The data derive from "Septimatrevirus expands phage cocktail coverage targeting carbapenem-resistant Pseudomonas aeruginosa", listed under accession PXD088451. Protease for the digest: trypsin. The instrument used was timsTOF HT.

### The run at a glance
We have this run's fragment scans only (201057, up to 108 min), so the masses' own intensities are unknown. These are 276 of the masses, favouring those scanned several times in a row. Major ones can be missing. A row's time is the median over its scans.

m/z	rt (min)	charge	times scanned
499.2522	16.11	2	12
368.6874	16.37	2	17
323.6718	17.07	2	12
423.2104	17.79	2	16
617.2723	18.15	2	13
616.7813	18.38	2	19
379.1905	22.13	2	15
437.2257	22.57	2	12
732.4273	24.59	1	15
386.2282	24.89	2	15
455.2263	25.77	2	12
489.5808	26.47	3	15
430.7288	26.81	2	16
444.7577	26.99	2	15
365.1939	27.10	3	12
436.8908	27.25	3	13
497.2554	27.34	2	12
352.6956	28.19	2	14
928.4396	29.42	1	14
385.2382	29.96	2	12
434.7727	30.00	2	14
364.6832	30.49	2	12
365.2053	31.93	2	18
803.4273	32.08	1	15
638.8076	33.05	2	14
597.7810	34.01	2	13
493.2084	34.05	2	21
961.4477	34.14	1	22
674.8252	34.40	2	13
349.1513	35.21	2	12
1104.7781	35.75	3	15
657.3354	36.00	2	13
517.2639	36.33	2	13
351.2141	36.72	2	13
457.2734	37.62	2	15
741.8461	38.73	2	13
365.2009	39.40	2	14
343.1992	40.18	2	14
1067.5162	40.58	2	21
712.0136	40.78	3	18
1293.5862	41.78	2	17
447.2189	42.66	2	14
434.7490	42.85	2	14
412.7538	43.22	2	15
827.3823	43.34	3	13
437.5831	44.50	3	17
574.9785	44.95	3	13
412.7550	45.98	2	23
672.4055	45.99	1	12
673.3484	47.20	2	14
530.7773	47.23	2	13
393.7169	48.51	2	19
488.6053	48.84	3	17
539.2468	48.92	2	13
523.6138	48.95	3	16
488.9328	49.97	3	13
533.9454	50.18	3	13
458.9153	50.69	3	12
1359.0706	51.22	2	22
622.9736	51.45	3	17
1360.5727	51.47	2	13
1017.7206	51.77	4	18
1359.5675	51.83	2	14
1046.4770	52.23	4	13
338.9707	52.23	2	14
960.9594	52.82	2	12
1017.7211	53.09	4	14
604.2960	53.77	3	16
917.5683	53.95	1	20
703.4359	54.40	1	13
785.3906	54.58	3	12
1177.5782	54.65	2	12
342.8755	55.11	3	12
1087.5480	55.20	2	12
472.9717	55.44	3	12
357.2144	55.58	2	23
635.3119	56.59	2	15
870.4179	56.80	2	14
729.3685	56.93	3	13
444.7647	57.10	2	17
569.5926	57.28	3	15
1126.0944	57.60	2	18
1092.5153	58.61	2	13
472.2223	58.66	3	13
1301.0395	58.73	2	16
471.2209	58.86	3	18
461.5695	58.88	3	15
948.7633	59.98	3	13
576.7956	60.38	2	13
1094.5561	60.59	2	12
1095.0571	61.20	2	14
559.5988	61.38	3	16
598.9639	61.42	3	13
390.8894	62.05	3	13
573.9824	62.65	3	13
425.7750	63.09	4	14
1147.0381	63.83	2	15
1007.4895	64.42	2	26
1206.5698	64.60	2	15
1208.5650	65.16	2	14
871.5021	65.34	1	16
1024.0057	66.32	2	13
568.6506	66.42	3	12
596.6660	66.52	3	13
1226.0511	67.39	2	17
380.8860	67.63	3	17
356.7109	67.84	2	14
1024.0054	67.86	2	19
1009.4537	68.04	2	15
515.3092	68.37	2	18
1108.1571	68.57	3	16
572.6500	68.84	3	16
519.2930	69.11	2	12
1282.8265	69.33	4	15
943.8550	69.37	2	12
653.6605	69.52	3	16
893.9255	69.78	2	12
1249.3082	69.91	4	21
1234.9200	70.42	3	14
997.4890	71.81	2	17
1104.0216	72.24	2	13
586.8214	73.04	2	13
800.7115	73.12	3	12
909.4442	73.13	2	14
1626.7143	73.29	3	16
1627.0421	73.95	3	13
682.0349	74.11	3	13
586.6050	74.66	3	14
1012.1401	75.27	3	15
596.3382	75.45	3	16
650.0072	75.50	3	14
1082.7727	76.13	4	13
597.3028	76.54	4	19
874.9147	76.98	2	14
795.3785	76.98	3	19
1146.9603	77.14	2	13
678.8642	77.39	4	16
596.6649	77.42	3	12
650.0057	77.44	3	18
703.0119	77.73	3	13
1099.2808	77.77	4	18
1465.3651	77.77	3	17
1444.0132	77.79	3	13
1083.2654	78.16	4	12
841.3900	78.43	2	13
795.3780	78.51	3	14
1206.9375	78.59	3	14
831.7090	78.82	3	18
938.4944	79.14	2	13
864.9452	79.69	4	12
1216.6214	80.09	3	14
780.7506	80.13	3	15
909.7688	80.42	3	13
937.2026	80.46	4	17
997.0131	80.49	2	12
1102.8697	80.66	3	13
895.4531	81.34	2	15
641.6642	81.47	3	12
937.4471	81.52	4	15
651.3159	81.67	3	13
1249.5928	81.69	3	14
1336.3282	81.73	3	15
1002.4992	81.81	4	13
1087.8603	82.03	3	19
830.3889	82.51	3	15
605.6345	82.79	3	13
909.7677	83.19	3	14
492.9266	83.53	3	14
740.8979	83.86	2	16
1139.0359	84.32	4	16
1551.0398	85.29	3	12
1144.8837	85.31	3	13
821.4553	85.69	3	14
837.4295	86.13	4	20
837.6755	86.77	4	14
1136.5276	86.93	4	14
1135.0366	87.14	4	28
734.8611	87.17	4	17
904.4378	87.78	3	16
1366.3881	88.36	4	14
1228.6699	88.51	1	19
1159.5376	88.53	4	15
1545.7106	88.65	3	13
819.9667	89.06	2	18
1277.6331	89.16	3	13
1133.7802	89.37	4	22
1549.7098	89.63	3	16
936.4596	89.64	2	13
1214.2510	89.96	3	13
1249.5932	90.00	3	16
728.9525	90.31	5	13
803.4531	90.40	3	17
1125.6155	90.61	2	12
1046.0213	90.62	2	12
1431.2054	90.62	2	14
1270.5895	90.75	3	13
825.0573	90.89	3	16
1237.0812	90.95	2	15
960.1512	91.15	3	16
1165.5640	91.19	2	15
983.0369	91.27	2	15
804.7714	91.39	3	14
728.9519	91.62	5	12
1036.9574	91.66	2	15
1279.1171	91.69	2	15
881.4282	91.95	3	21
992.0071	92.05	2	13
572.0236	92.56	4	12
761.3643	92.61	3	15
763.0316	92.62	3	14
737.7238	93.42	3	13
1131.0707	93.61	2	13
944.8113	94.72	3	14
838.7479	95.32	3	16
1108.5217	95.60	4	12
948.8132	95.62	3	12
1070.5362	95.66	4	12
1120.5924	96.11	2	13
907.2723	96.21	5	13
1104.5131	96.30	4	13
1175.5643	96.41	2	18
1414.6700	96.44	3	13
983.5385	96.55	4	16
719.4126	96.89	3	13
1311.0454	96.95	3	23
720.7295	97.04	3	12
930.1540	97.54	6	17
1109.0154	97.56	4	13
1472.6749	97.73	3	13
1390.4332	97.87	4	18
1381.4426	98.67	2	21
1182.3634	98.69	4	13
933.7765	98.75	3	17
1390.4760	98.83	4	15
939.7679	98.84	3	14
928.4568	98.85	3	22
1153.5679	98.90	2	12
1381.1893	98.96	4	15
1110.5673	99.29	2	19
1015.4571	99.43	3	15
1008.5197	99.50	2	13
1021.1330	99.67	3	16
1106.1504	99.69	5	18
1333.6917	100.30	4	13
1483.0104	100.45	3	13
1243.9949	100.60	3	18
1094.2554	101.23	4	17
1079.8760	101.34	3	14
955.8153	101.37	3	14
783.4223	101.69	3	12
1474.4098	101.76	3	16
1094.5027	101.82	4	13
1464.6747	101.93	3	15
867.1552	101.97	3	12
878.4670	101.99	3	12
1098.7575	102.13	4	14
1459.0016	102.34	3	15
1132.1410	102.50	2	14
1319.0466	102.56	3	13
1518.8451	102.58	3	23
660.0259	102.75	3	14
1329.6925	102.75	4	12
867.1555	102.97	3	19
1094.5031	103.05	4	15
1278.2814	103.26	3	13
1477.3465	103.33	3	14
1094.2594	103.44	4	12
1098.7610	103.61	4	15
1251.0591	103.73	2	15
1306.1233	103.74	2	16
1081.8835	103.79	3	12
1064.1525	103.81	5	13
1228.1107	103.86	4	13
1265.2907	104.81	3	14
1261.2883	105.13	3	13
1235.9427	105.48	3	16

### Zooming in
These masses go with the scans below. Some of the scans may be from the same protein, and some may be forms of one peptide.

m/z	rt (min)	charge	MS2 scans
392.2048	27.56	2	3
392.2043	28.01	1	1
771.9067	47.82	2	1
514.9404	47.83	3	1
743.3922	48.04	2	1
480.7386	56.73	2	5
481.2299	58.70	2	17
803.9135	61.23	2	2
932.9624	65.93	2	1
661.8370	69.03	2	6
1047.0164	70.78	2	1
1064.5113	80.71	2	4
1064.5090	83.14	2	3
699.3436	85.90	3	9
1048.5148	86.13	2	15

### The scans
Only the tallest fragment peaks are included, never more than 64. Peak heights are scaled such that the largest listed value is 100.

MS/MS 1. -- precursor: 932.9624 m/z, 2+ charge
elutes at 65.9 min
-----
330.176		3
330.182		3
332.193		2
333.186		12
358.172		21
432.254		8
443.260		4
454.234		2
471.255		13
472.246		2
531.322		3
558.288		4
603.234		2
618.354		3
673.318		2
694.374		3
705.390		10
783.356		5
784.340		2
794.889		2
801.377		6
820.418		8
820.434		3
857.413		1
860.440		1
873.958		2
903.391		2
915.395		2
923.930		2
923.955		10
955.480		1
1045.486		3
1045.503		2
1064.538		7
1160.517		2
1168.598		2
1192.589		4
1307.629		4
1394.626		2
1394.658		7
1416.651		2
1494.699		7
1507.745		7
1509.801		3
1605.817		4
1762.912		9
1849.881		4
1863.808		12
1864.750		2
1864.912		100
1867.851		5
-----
Likeliest peptide: SGNVISDQMLDSSVVSAR
Estimated confidence: almost certain, 99%
Runners-up: nothing close
Peak assignments:
  330.176 a4
  333.186 y3
  358.172 b4
  432.254 y4
  443.260 a5
  454.234 b5-NH3
  471.255 b5
  531.322 y5
  558.288 b6
  618.354 y6
  673.318 b7
  705.390 y7
  783.356 b8-H2O
  784.340 b8-NH3
  794.889 y15-H2O(2+)
  801.377 b8
  820.418 y8
  915.395 b9-NH3
  923.955 parent-H2O(2+)
  1045.503 b10
  1064.538 y10
  1160.517 b11
  1192.589 y11
  1307.629 y12
  1394.658 y13
  1416.651 b14-NH3
  1507.745 y14
  1864.912 parent

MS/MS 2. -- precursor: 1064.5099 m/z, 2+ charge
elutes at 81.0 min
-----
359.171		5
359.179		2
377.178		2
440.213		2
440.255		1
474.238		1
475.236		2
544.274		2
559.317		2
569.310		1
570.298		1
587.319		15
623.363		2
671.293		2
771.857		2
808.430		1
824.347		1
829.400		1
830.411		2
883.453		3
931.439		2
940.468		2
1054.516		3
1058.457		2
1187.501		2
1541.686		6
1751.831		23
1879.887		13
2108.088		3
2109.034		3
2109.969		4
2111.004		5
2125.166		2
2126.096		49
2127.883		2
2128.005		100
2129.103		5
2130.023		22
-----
Likeliest peptide: FTQPLPTGVEAYW(+31.99)TGDWK
Estimated confidence: less likely, 20%
Runners-up: FTQPLPTGVEAYWTGDW(+31.99)K [less likely, 20%]
The doubt is over which residue is modified.
Peak assignments (first sequence):
  359.171 b3-H2O
  377.178 b3
  474.238 b4
  569.310 b5-H2O
  570.298 b5-NH3
  587.319 b5
  824.347 y6
  931.439 y16-H2O(2+)
  1058.457 y8
  1187.501 y9
  1541.686 y13
  1751.831 y15
  1879.887 y16
  2128.005 parent

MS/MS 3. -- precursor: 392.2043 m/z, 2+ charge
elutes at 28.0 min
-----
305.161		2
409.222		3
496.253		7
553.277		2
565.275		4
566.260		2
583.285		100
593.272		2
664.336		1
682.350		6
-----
Likeliest peptide: TVSSSFR
Estimated confidence: almost certain, 99%
Runners-up: nothing close
Peak assignments:
  305.161 y2-NH3
  409.222 y3
  496.253 y4
  565.275 y5-H2O
  566.260 y5-NH3
  583.285 y5
  664.336 y6-H2O
  682.350 y6

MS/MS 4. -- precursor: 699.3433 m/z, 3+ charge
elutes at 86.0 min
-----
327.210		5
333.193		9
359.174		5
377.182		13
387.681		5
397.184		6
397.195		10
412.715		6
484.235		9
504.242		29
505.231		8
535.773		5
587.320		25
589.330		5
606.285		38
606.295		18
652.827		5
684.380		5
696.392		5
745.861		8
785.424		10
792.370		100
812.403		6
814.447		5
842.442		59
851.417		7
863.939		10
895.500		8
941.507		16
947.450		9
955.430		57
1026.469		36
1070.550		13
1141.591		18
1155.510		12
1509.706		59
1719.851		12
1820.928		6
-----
Likeliest peptide: FTQPLPTGVEAYWTGDWK
Estimated confidence: almost certain, 99%
Runners-up: nothing close
Peak assignments:
  333.193 y2
  359.174 b3-H2O
  377.182 b3
  387.681 y6-H2O(2+)
  587.320 b5
  606.285 y5
  684.380 b6
  785.424 b7
  792.370 y6
  814.447 a8
  842.442 b8
  851.417 y15-H2O(2+)
  941.507 b9
  955.430 y7
  1026.469 y8
  1070.550 b10
  1141.591 b11
  1155.510 y9
  1509.706 y13
  1719.851 y15

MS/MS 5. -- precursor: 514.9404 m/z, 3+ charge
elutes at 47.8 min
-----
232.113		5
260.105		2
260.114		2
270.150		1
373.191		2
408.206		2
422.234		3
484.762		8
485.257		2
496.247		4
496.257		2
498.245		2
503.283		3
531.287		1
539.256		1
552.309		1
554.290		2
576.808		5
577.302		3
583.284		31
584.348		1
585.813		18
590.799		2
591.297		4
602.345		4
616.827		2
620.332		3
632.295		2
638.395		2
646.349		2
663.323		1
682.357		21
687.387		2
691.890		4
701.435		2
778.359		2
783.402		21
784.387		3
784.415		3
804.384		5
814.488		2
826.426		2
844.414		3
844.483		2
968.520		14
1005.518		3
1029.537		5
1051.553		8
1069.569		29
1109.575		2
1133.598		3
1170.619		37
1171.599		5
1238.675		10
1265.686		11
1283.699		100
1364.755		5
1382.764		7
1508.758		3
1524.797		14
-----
Relative to scan 3, the neutral mass is about 759.41 Da heavier. Shared peaks include that scan's y4, y5 and y6.
Likeliest peptide: C(+57.02)VLTTK(+57.02)TVSSSFR
Estimated confidence: highly likely, 90%
Runners-up: nothing close
Peak assignments:
  232.113 a2
  260.105 b2
  373.191 b3
  484.762 y8(2+)
  496.247 y4
  576.808 y10-H2O(2+)
  577.302 y10-NH3(2+)
  583.284 y5
  585.813 y10(2+)
  682.357 y6
  691.890 y12(2+)
  783.402 y7
  844.414 b7-NH3
  968.520 y8
  1029.537 b9-H2O
  1051.553 y9-H2O
  1069.569 y9
  1170.619 y10
  1265.686 y11-H2O
  1283.699 y11
  1364.755 y12-H2O
  1382.764 y12

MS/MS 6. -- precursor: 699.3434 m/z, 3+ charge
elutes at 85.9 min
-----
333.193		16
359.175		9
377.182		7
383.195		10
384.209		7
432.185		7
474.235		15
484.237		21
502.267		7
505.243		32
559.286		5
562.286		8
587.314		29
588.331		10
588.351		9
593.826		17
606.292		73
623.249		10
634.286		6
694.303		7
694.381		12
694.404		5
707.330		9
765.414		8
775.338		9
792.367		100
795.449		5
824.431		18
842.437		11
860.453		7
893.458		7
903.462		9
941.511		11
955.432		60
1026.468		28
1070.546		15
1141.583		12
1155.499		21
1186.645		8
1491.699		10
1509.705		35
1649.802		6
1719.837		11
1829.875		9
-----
The same precursor as scan 4 and at about the same time. Shared peaks include scan 4's y2, y5, y6, y7, y8, y9, y13 and y15.
Likeliest peptide: FTQPLPTGVEAYWTGDWK
Estimated confidence: almost certain, 99%
Runners-up: nothing close
Peak assignments:
  333.193 y2
  359.175 b3-H2O
  377.182 b3
  474.235 b4
  484.237 int. PTGVE
  505.243 y4
  587.314 b5
  606.292 y5
  775.338 y6-NH3
  792.367 y6
  824.431 b8-H2O
  842.437 b8
  941.511 b9
  955.432 y7
  1026.468 y8
  1070.546 b10
  1141.583 b11
  1155.499 y9
  1491.699 y13-H2O
  1509.705 y13
  1719.837 y15
  1829.875 y16-H2O

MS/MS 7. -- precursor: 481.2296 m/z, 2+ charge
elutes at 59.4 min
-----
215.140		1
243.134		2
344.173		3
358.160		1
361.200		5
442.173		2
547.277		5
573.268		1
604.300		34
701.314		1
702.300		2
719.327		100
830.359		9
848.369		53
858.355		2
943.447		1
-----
Likeliest peptide: LEN(+0.98)GWWR
Estimated confidence: almost certain, 99%
Runners-up: nothing close
Peak assignments:
  215.140 a2
  243.134 b2
  344.173 y2-NH3
  358.160 b3
  361.200 y2
  547.277 y3
  604.300 y4
  702.300 y5-NH3
  719.327 y5
  830.359 y6-H2O
  848.369 y6

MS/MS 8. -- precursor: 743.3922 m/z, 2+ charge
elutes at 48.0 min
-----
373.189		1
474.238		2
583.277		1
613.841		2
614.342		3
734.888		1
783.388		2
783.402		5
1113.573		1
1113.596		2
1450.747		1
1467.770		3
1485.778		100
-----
Relative to scan 5, this peptide measures about 57.03 Da lighter. The peaks in common include scan 5's b3, y5 and y7. Shifted by that mass: scan 5's y10 to 1113.596.
Likeliest peptide: C(+57.02)VLTTKTVSSSFR
Estimated confidence: highly likely, 90%
Runners-up: nothing close
Peak assignments:
  373.189 b3
  474.238 b4
  583.277 y5
  613.841 y11(2+)
  734.888 parent-NH3(2+)
  783.402 y7
  1113.596 y10
  1485.778 parent

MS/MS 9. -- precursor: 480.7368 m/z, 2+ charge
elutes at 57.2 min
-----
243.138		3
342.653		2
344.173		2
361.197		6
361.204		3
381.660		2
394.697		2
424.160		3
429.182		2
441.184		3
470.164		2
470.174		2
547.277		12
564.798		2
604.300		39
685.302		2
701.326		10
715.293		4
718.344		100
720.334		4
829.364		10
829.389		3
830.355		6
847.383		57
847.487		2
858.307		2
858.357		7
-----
Against scan 7, the neutral mass is about 0.99 Da lighter. Shared peaks include scan 7's b2, y2, y3 and y4. Shifted by that mass: scan 7's y5 to 718.344, y6 to 847.383.
Likeliest peptide: LENGWWR
Estimated confidence: almost certain, 99%
Runners-up: nothing close
Peak assignments:
  243.138 b2
  344.173 y2-NH3
  361.197 y2
  547.277 y3
  604.300 y4
  701.326 y5-NH3
  718.344 y5
  829.364 y6-H2O
  830.355 y6-NH3
  847.383 y6

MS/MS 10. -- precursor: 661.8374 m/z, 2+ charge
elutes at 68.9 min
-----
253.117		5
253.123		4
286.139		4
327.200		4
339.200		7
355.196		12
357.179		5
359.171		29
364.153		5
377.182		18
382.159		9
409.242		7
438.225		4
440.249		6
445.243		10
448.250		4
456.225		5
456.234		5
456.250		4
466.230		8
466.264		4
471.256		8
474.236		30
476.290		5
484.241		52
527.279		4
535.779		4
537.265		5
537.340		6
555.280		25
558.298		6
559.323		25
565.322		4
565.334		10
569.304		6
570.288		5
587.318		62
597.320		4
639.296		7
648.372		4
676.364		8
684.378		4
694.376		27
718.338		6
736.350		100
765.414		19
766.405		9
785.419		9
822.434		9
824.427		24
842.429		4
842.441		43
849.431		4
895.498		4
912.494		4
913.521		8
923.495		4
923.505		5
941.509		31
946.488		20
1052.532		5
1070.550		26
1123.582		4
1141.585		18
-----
Against scan 4, this peptide measures about 773.35 Da lighter. Shared peaks include that scan's b3, b5, b6, b7, b8, b9, b10 and b11. Shifted by that mass: that scan's y8 to 253.117 (y2 here), y9 to 382.159 (y3 here), y13 to 736.350 (y7 here), y15 to 946.488 (y9 here).
Likeliest peptide: FTQPLPTGVEAY
Estimated confidence: almost certain, 99%
Runners-up: nothing close
Peak assignments:
  253.117 y2
  286.139 int. GVE
  339.200 int. QPL
  355.196 int. PTGV
  357.179 int. GVEA
  359.171 b3-H2O
  364.153 y3-H2O
  377.182 b3
  382.159 y3
  409.242 int. PLPT
  440.249 int. TQPL
  456.225 b4-H2O
  466.264 int. PLPTG
  474.236 b4
  484.241 int. PTGVE
  555.280 int. PTGVEA
  559.323 a5
  565.334 int. PLPTGV
  569.304 b5-H2O
  570.288 b5-NH3
  587.318 b5
  639.296 y6
  684.378 b6
  718.338 y7-H2O
  736.350 y7
  785.419 b7
  824.427 b8-H2O
  842.441 b8
  849.431 y8
  923.495 b9-H2O
  941.509 b9
  946.488 y9
  1052.532 b10-H2O
  1070.550 b10
  1123.582 b11-H2O
  1141.585 b11

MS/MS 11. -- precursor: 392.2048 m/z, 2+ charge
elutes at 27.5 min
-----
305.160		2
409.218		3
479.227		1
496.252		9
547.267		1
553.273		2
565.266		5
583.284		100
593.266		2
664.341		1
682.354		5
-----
The same precursor as scan 3 and at about the same time. Recurring here: that scan's y3, y4, y5 and y6.
Likeliest peptide: TVSSSFR
Estimated confidence: almost certain, 99%
Runners-up: nothing close
Peak assignments:
  305.160 y2-NH3
  409.218 y3
  479.227 y4-NH3
  496.252 y4
  565.266 y5-H2O
  583.284 y5
  664.341 y6-H2O
  682.354 y6

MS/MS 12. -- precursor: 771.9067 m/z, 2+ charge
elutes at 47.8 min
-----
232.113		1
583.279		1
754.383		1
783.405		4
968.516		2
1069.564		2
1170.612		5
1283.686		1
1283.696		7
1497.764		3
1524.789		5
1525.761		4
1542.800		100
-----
Same neutral mass as scan 5, in a different charge state and at about the same time. Shared peaks include scan 5's y5, y7, y8, y9, y10 and y11.
Likeliest peptide: C(+57.02)VLTTK(+57.02)TVSSSFR
Estimated confidence: highly likely, 90%
Runners-up: nothing close
Peak assignments:
  232.113 a2
  583.279 y5
  783.405 y7
  968.516 y8
  1069.564 y9
  1170.612 y10
  1283.696 y11
  1542.800 parent

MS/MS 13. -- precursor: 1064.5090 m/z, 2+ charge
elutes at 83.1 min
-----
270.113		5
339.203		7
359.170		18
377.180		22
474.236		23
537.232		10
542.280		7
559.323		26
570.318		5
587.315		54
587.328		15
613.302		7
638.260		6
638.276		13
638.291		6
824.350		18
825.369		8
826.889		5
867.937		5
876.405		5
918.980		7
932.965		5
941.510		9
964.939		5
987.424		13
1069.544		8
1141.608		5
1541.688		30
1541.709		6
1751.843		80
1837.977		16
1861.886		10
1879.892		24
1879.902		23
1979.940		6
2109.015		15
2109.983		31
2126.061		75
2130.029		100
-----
Relative to scan 6, the neutral mass is about 32.00 Da heavier. Shared peaks include that scan's b3, b4, b5, b9 and b11. Moved by the same mass: that scan's y4 to 537.232, y5 to 638.276, y6 to 824.350, y7 to 987.424, y13 to 1541.688.
Likeliest peptide: FTQPLPTGVEAYWTGDW(+31.99)K
Estimated confidence: highly likely, 85%
Runners-up: nothing close
Peak assignments:
  339.203 int. QPL
  359.170 b3-H2O
  377.180 b3
  474.236 b4
  537.232 y4
  559.323 a5
  587.315 b5
  638.276 y5
  824.350 y6
  876.405 y15(2+)
  941.510 b9
  987.424 y7
  1141.608 b11
  1541.688 y13
  1751.843 y15
  1861.886 y16-H2O
  1879.892 y16

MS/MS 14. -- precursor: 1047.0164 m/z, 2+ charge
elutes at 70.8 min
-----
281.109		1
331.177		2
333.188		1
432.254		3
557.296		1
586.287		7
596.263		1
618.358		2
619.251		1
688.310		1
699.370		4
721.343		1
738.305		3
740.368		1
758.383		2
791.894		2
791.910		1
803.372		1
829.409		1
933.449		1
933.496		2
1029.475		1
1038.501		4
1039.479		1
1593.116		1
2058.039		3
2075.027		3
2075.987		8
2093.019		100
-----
Compared with scan 1, the neutral mass is about 228.11 Da heavier. Recurring here: that scan's y3, y4 and y6. Moved by the same mass: that scan's b4 to 586.287 (b6 here), b5 to 699.370 (b7 here), b8 to 1029.475 (b10 here), y7 to 933.496 (y9 here).
Likeliest peptide: LDSGNVISDQMLDSSVVSAR
Estimated confidence: highly likely, 90%
Runners-up: nothing close
Peak assignments:
  333.188 y3
  432.254 y4
  586.287 b6
  618.358 y6
  699.370 b7
  933.496 y9
  1029.475 b10
  1038.501 parent-NH3(2+)
  2093.019 parent

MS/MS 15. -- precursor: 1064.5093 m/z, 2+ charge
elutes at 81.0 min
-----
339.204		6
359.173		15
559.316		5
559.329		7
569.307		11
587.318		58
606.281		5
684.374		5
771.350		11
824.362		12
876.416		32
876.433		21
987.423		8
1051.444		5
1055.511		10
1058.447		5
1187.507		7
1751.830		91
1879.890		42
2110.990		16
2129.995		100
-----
The same precursor as scan 13, but 2 min earlier. A modification may sit on another residue here, which would move the fragments between the two sites. Recurring here: scan 13's b5, y6, y7, y15, y15(2+) and y16.
Likeliest peptide: FTQPLPTGVEAYW(+31.99)TGDWK
Estimated confidence: more likely than not, 70%
Runners-up: FTQPLPTGVEAYWTGDW(+31.99)K [less likely, 15%]
The doubt is over which residue is modified.
Peak assignments (first sequence):
  339.204 int. QPL
  359.173 b3-H2O
  569.307 b5-H2O
  587.318 b5
  606.281 y5
  684.374 b6
  771.350 y13(2+)
  824.362 y6
  876.416 y15(2+)
  987.423 y7
  1055.511 parent-H2O(2+)
  1058.447 y8
  1187.507 y9
  1751.830 y15
  1879.890 y16

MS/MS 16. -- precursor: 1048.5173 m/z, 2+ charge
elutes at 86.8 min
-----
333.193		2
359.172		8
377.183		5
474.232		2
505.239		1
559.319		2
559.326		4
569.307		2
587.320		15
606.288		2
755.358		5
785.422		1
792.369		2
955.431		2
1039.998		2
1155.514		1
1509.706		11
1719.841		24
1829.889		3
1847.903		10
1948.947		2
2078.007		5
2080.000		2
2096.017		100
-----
Same neutral mass as scan 6, in a different charge state. Shared peaks include that scan's y2, y4, y5, y6, y7, y9, y13 and y15.
Likeliest peptide: FTQPLPTGVEAYWTGDWK
Estimated confidence: almost certain, 99%
Runners-up: nothing close
Peak assignments:
  333.193 y2
  359.172 b3-H2O
  377.183 b3
  474.232 b4
  505.239 y4
  559.326 a5
  569.307 b5-H2O
  587.320 b5
  606.288 y5
  755.358 y13(2+)
  785.422 b7
  792.369 y6
  955.431 y7
  1039.998 parent-NH3(2+)
  1155.514 y9
  1509.706 y13
  1719.841 y15
  1829.889 y16-H2O
  1847.903 y16
  1948.947 y17
  2096.017 parent

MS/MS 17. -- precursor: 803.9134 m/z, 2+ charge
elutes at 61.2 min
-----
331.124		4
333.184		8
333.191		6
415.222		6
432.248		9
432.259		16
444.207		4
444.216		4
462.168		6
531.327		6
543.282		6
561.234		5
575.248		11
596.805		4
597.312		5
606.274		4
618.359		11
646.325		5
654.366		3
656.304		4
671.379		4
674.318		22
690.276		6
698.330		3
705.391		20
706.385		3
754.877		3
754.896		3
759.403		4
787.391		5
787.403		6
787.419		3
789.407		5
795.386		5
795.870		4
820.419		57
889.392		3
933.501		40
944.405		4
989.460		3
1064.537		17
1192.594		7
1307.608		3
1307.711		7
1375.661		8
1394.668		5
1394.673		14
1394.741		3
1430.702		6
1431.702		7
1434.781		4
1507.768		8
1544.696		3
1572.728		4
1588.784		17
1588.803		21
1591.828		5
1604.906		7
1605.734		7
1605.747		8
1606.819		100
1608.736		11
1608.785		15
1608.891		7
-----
Against scan 1, this peptide measures about 258.10 Da lighter. The peaks in common include that scan's y6, y7, y8, y10, y11, y12, y13 and y14. Shifted by that mass: that scan's b7 to 415.222 (b4 here), b8 to 543.282 (b5 here), b10 to 787.403 (b7 here).
Likeliest peptide: VISDQMLDSSVVSAR
Estimated confidence: almost certain, 99%
Runners-up: nothing close
Peak assignments:
  331.124 int. SDQ
  333.191 y3
  415.222 b4
  432.259 y4
  444.207 int. ISDQ
  462.168 int. SDQM
  531.327 y5
  543.282 b5
  596.805 y11(2+)
  597.312 y11(2+) iso1
  618.359 y6
  646.325 a6
  656.304 b6-H2O
  674.318 b6
  705.391 y7
  787.403 b7
  795.386 parent-NH3(2+)
  820.419 y8
  933.501 y9
  989.460 b9
  1064.537 y10
  1192.594 y11
  1307.608 y12
  1394.668 y13
  1507.768 y14
  1606.819 parent

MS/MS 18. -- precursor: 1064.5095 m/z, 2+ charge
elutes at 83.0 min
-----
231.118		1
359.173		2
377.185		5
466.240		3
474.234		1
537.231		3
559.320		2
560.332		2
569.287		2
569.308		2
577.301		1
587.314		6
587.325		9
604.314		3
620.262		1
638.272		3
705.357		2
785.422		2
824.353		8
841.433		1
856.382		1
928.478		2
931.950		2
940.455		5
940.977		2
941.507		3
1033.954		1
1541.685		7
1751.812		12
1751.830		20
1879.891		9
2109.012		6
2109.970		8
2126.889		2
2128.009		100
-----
Same precursor as scan 13 and at about the same time. Shared peaks include that scan's b5, b9, y4, y5, y6, y13, y15 and y16.
Likeliest peptide: FTQPLPTGVEAYWTGDW(+31.99)K
Estimated confidence: highly likely, 85%
Runners-up: nothing close
Peak assignments:
  359.173 b3-H2O
  377.185 b3
  474.234 b4
  537.231 y4
  559.320 a5
  569.308 b5-H2O
  587.314 b5
  620.262 y5-H2O
  638.272 y5
  785.422 b7
  824.353 y6
  931.950 y16-NH3(2+)
  940.455 y16(2+)
  941.507 b9
  1541.685 y13
  1751.830 y15
  1879.891 y16
  2128.009 parent

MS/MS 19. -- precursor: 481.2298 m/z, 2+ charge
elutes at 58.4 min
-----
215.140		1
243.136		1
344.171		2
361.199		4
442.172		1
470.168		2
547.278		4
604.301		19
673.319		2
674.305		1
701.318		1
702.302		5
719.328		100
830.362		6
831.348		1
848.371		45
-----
The same precursor as scan 7. Shared peaks include that scan's b2, y2, y3, y4, y5 and y6.
Likeliest peptide: LEN(+0.98)GWWR
Estimated confidence: almost certain, 99%
Runners-up: nothing close
Peak assignments:
  215.140 a2
  243.136 b2
  344.171 y2-NH3
  361.199 y2
  547.278 y3
  604.301 y4
  702.302 y5-NH3
  719.328 y5
  830.362 y6-H2O
  831.348 y6-NH3
  848.371 y6

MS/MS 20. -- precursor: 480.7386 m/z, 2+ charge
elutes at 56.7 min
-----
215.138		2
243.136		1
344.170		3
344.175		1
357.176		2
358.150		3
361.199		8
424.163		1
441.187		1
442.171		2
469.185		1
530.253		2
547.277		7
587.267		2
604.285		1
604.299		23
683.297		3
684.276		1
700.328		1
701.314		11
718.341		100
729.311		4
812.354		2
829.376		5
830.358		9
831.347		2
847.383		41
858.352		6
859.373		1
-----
Same precursor as scan 9 and at about the same time. The peaks in common include that scan's b2, y2, y3, y4, y5 and y6.
Likeliest peptide: LENGWWR
Estimated confidence: almost certain, 99%
Runners-up: nothing close
Peak assignments:
  215.138 a2
  243.136 b2
  344.170 y2-NH3
  357.176 b3
  358.150 int. NGW
  361.199 y2
  530.253 y3-NH3
  547.277 y3
  587.267 y4-NH3
  604.299 y4
  701.314 y5-NH3
  718.341 y5
  829.376 y6-H2O
  830.358 y6-NH3
  847.383 y6

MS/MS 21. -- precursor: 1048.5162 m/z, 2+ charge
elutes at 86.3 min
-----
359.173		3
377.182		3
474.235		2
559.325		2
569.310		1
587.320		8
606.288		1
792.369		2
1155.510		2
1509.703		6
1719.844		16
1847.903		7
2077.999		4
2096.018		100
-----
Same precursor as scan 16. Shared peaks include that scan's b4, b5, y5, y6, y9, y13, y15 and y16.
Likeliest peptide: FTQPLPTGVEAYWTGDWK
Estimated confidence: highly likely, 90%
Runners-up: nothing close
Peak assignments:
  359.173 b3-H2O
  377.182 b3
  474.235 b4
  559.325 a5
  569.310 b5-H2O
  587.320 b5
  606.288 y5
  792.369 y6
  1155.510 y9
  1509.703 y13
  1719.844 y15
  1847.903 y16
  2096.018 parent

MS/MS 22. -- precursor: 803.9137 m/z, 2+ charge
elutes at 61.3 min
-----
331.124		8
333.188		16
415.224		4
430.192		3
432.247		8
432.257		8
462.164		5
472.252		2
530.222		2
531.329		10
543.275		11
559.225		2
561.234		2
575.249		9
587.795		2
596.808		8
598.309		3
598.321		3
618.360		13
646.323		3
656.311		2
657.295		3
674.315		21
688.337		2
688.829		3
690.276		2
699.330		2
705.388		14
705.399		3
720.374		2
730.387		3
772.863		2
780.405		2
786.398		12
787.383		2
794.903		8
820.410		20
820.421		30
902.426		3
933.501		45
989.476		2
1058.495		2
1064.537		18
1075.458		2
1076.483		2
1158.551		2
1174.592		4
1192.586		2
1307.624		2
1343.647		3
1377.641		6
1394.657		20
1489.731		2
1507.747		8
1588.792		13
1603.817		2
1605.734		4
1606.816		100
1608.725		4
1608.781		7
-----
Same precursor as scan 17 and at about the same time. Shared peaks include that scan's y8, y9, y10, y11, y11(2+), y12, y13 and y14.
Likeliest peptide: VISDQMLDSSVVSAR
Estimated confidence: almost certain, 99%
Runners-up: nothing close
Peak assignments:
  331.124 int. SDQ
  333.188 y3
  415.224 b4
  432.257 y4
  462.164 int. SDQM
  531.329 y5
  543.275 b5
  587.795 y11-H2O(2+)
  596.808 y11(2+)
  618.360 y6
  646.323 a6
  656.311 b6-H2O
  657.295 b6-NH3
  674.315 b6
  688.829 y13-H2O(2+)
  705.388 y7
  794.903 parent-H2O(2+)
  820.421 y8
  902.426 b8
  933.501 y9
  989.476 b9
  1058.495 b10-H2O
  1064.537 y10
  1076.483 b10
  1158.551 b11-NH3
  1174.592 y11-H2O
  1192.586 y11
  1307.624 y12
  1343.647 b13-H2O
  1377.641 y13-NH3
  1394.657 y13
  1489.731 y14-H2O
  1507.747 y14
  1606.816 parent

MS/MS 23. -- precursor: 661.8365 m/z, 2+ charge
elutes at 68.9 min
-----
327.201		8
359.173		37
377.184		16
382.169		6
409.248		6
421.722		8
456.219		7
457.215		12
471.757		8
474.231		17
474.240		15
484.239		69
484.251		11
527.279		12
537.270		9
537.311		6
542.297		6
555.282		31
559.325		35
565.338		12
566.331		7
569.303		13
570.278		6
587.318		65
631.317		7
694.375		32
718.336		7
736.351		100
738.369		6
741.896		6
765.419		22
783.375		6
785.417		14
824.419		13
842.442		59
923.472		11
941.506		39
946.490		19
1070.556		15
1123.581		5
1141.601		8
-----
The same precursor as scan 10 and at about the same time. Shared peaks include that scan's b5, b7, b8, b9, b10, b11, y7 and y9.
Likeliest peptide: FTQPLPTGVEAY
Estimated confidence: almost certain, 99%
Runners-up: nothing close
Peak assignments:
  359.173 b3-H2O
  377.184 b3
  409.248 int. PLPT
  456.219 b4-H2O
  457.215 b4-NH3
  474.231 b4
  484.239 int. PTGVE
  555.282 int. PTGVEA
  559.325 a5
  565.338 int. PLPTGV
  569.303 b5-H2O
  587.318 b5
  718.336 y7-H2O
  736.351 y7
  785.417 b7
  824.419 b8-H2O
  842.442 b8
  941.506 b9
  946.490 y9
  1070.556 b10
  1123.581 b11-H2O
  1141.601 b11

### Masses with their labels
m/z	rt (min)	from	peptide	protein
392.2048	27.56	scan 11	TVSSSFR	Uncharacterized protein (A0A6M4B741)
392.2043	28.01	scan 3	TVSSSFR	Uncharacterized protein (A0A6M4B741)
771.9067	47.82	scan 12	C(+57.02)VLTTK(+57.02)TVSSSFR	Uncharacterized protein (A0A6M4B741)
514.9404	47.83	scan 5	C(+57.02)VLTTK(+57.02)TVSSSFR	Uncharacterized protein (A0A6M4B741)
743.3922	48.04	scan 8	C(+57.02)VLTTKTVSSSFR	Uncharacterized protein (A0A6M4B741)
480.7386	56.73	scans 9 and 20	LENGWWR	Uncharacterized protein (A0A6M4B741)
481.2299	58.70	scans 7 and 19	LEN(+0.98)GWWR	Uncharacterized protein (A0A6M4B741)
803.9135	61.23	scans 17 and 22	VISDQMLDSSVVSAR	Uncharacterized protein (A0A6M4B741)
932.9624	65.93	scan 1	SGNVISDQMLDSSVVSAR	Uncharacterized protein (A0A6M4B741)
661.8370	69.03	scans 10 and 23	FTQPLPTGVEAY	Uncharacterized protein (A0A6M4B741)
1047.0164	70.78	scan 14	LDSGNVISDQMLDSSVVSAR	Uncharacterized protein (A0A6M4B741)
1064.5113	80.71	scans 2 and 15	FTQPLPTGVEAYW(+31.99)TGDWK (site uncertain)	Uncharacterized protein (A0A6M4B741)
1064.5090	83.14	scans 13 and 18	FTQPLPTGVEAYWTGDW(+31.99)K	Uncharacterized protein (A0A6M4B741)
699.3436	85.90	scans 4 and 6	FTQPLPTGVEAYWTGDWK	Uncharacterized protein (A0A6M4B741)
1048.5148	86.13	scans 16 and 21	FTQPLPTGVEAYWTGDWK	Uncharacterized protein (A0A6M4B741)

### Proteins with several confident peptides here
- Scans 1, 3, 4, 5, 6, 7, 8, 9, 10, 11, 12, 13, 14, 15, 16, 17, 18, 19, 20, 21, 22 and 23: 8 peptides of Uncharacterized protein (A0A6M4B741, Pseudomonas phage Epa15). These scans cover residues 303-322, 326-345 and 410-427 of its 504 residues. Scan 2 may belong here too.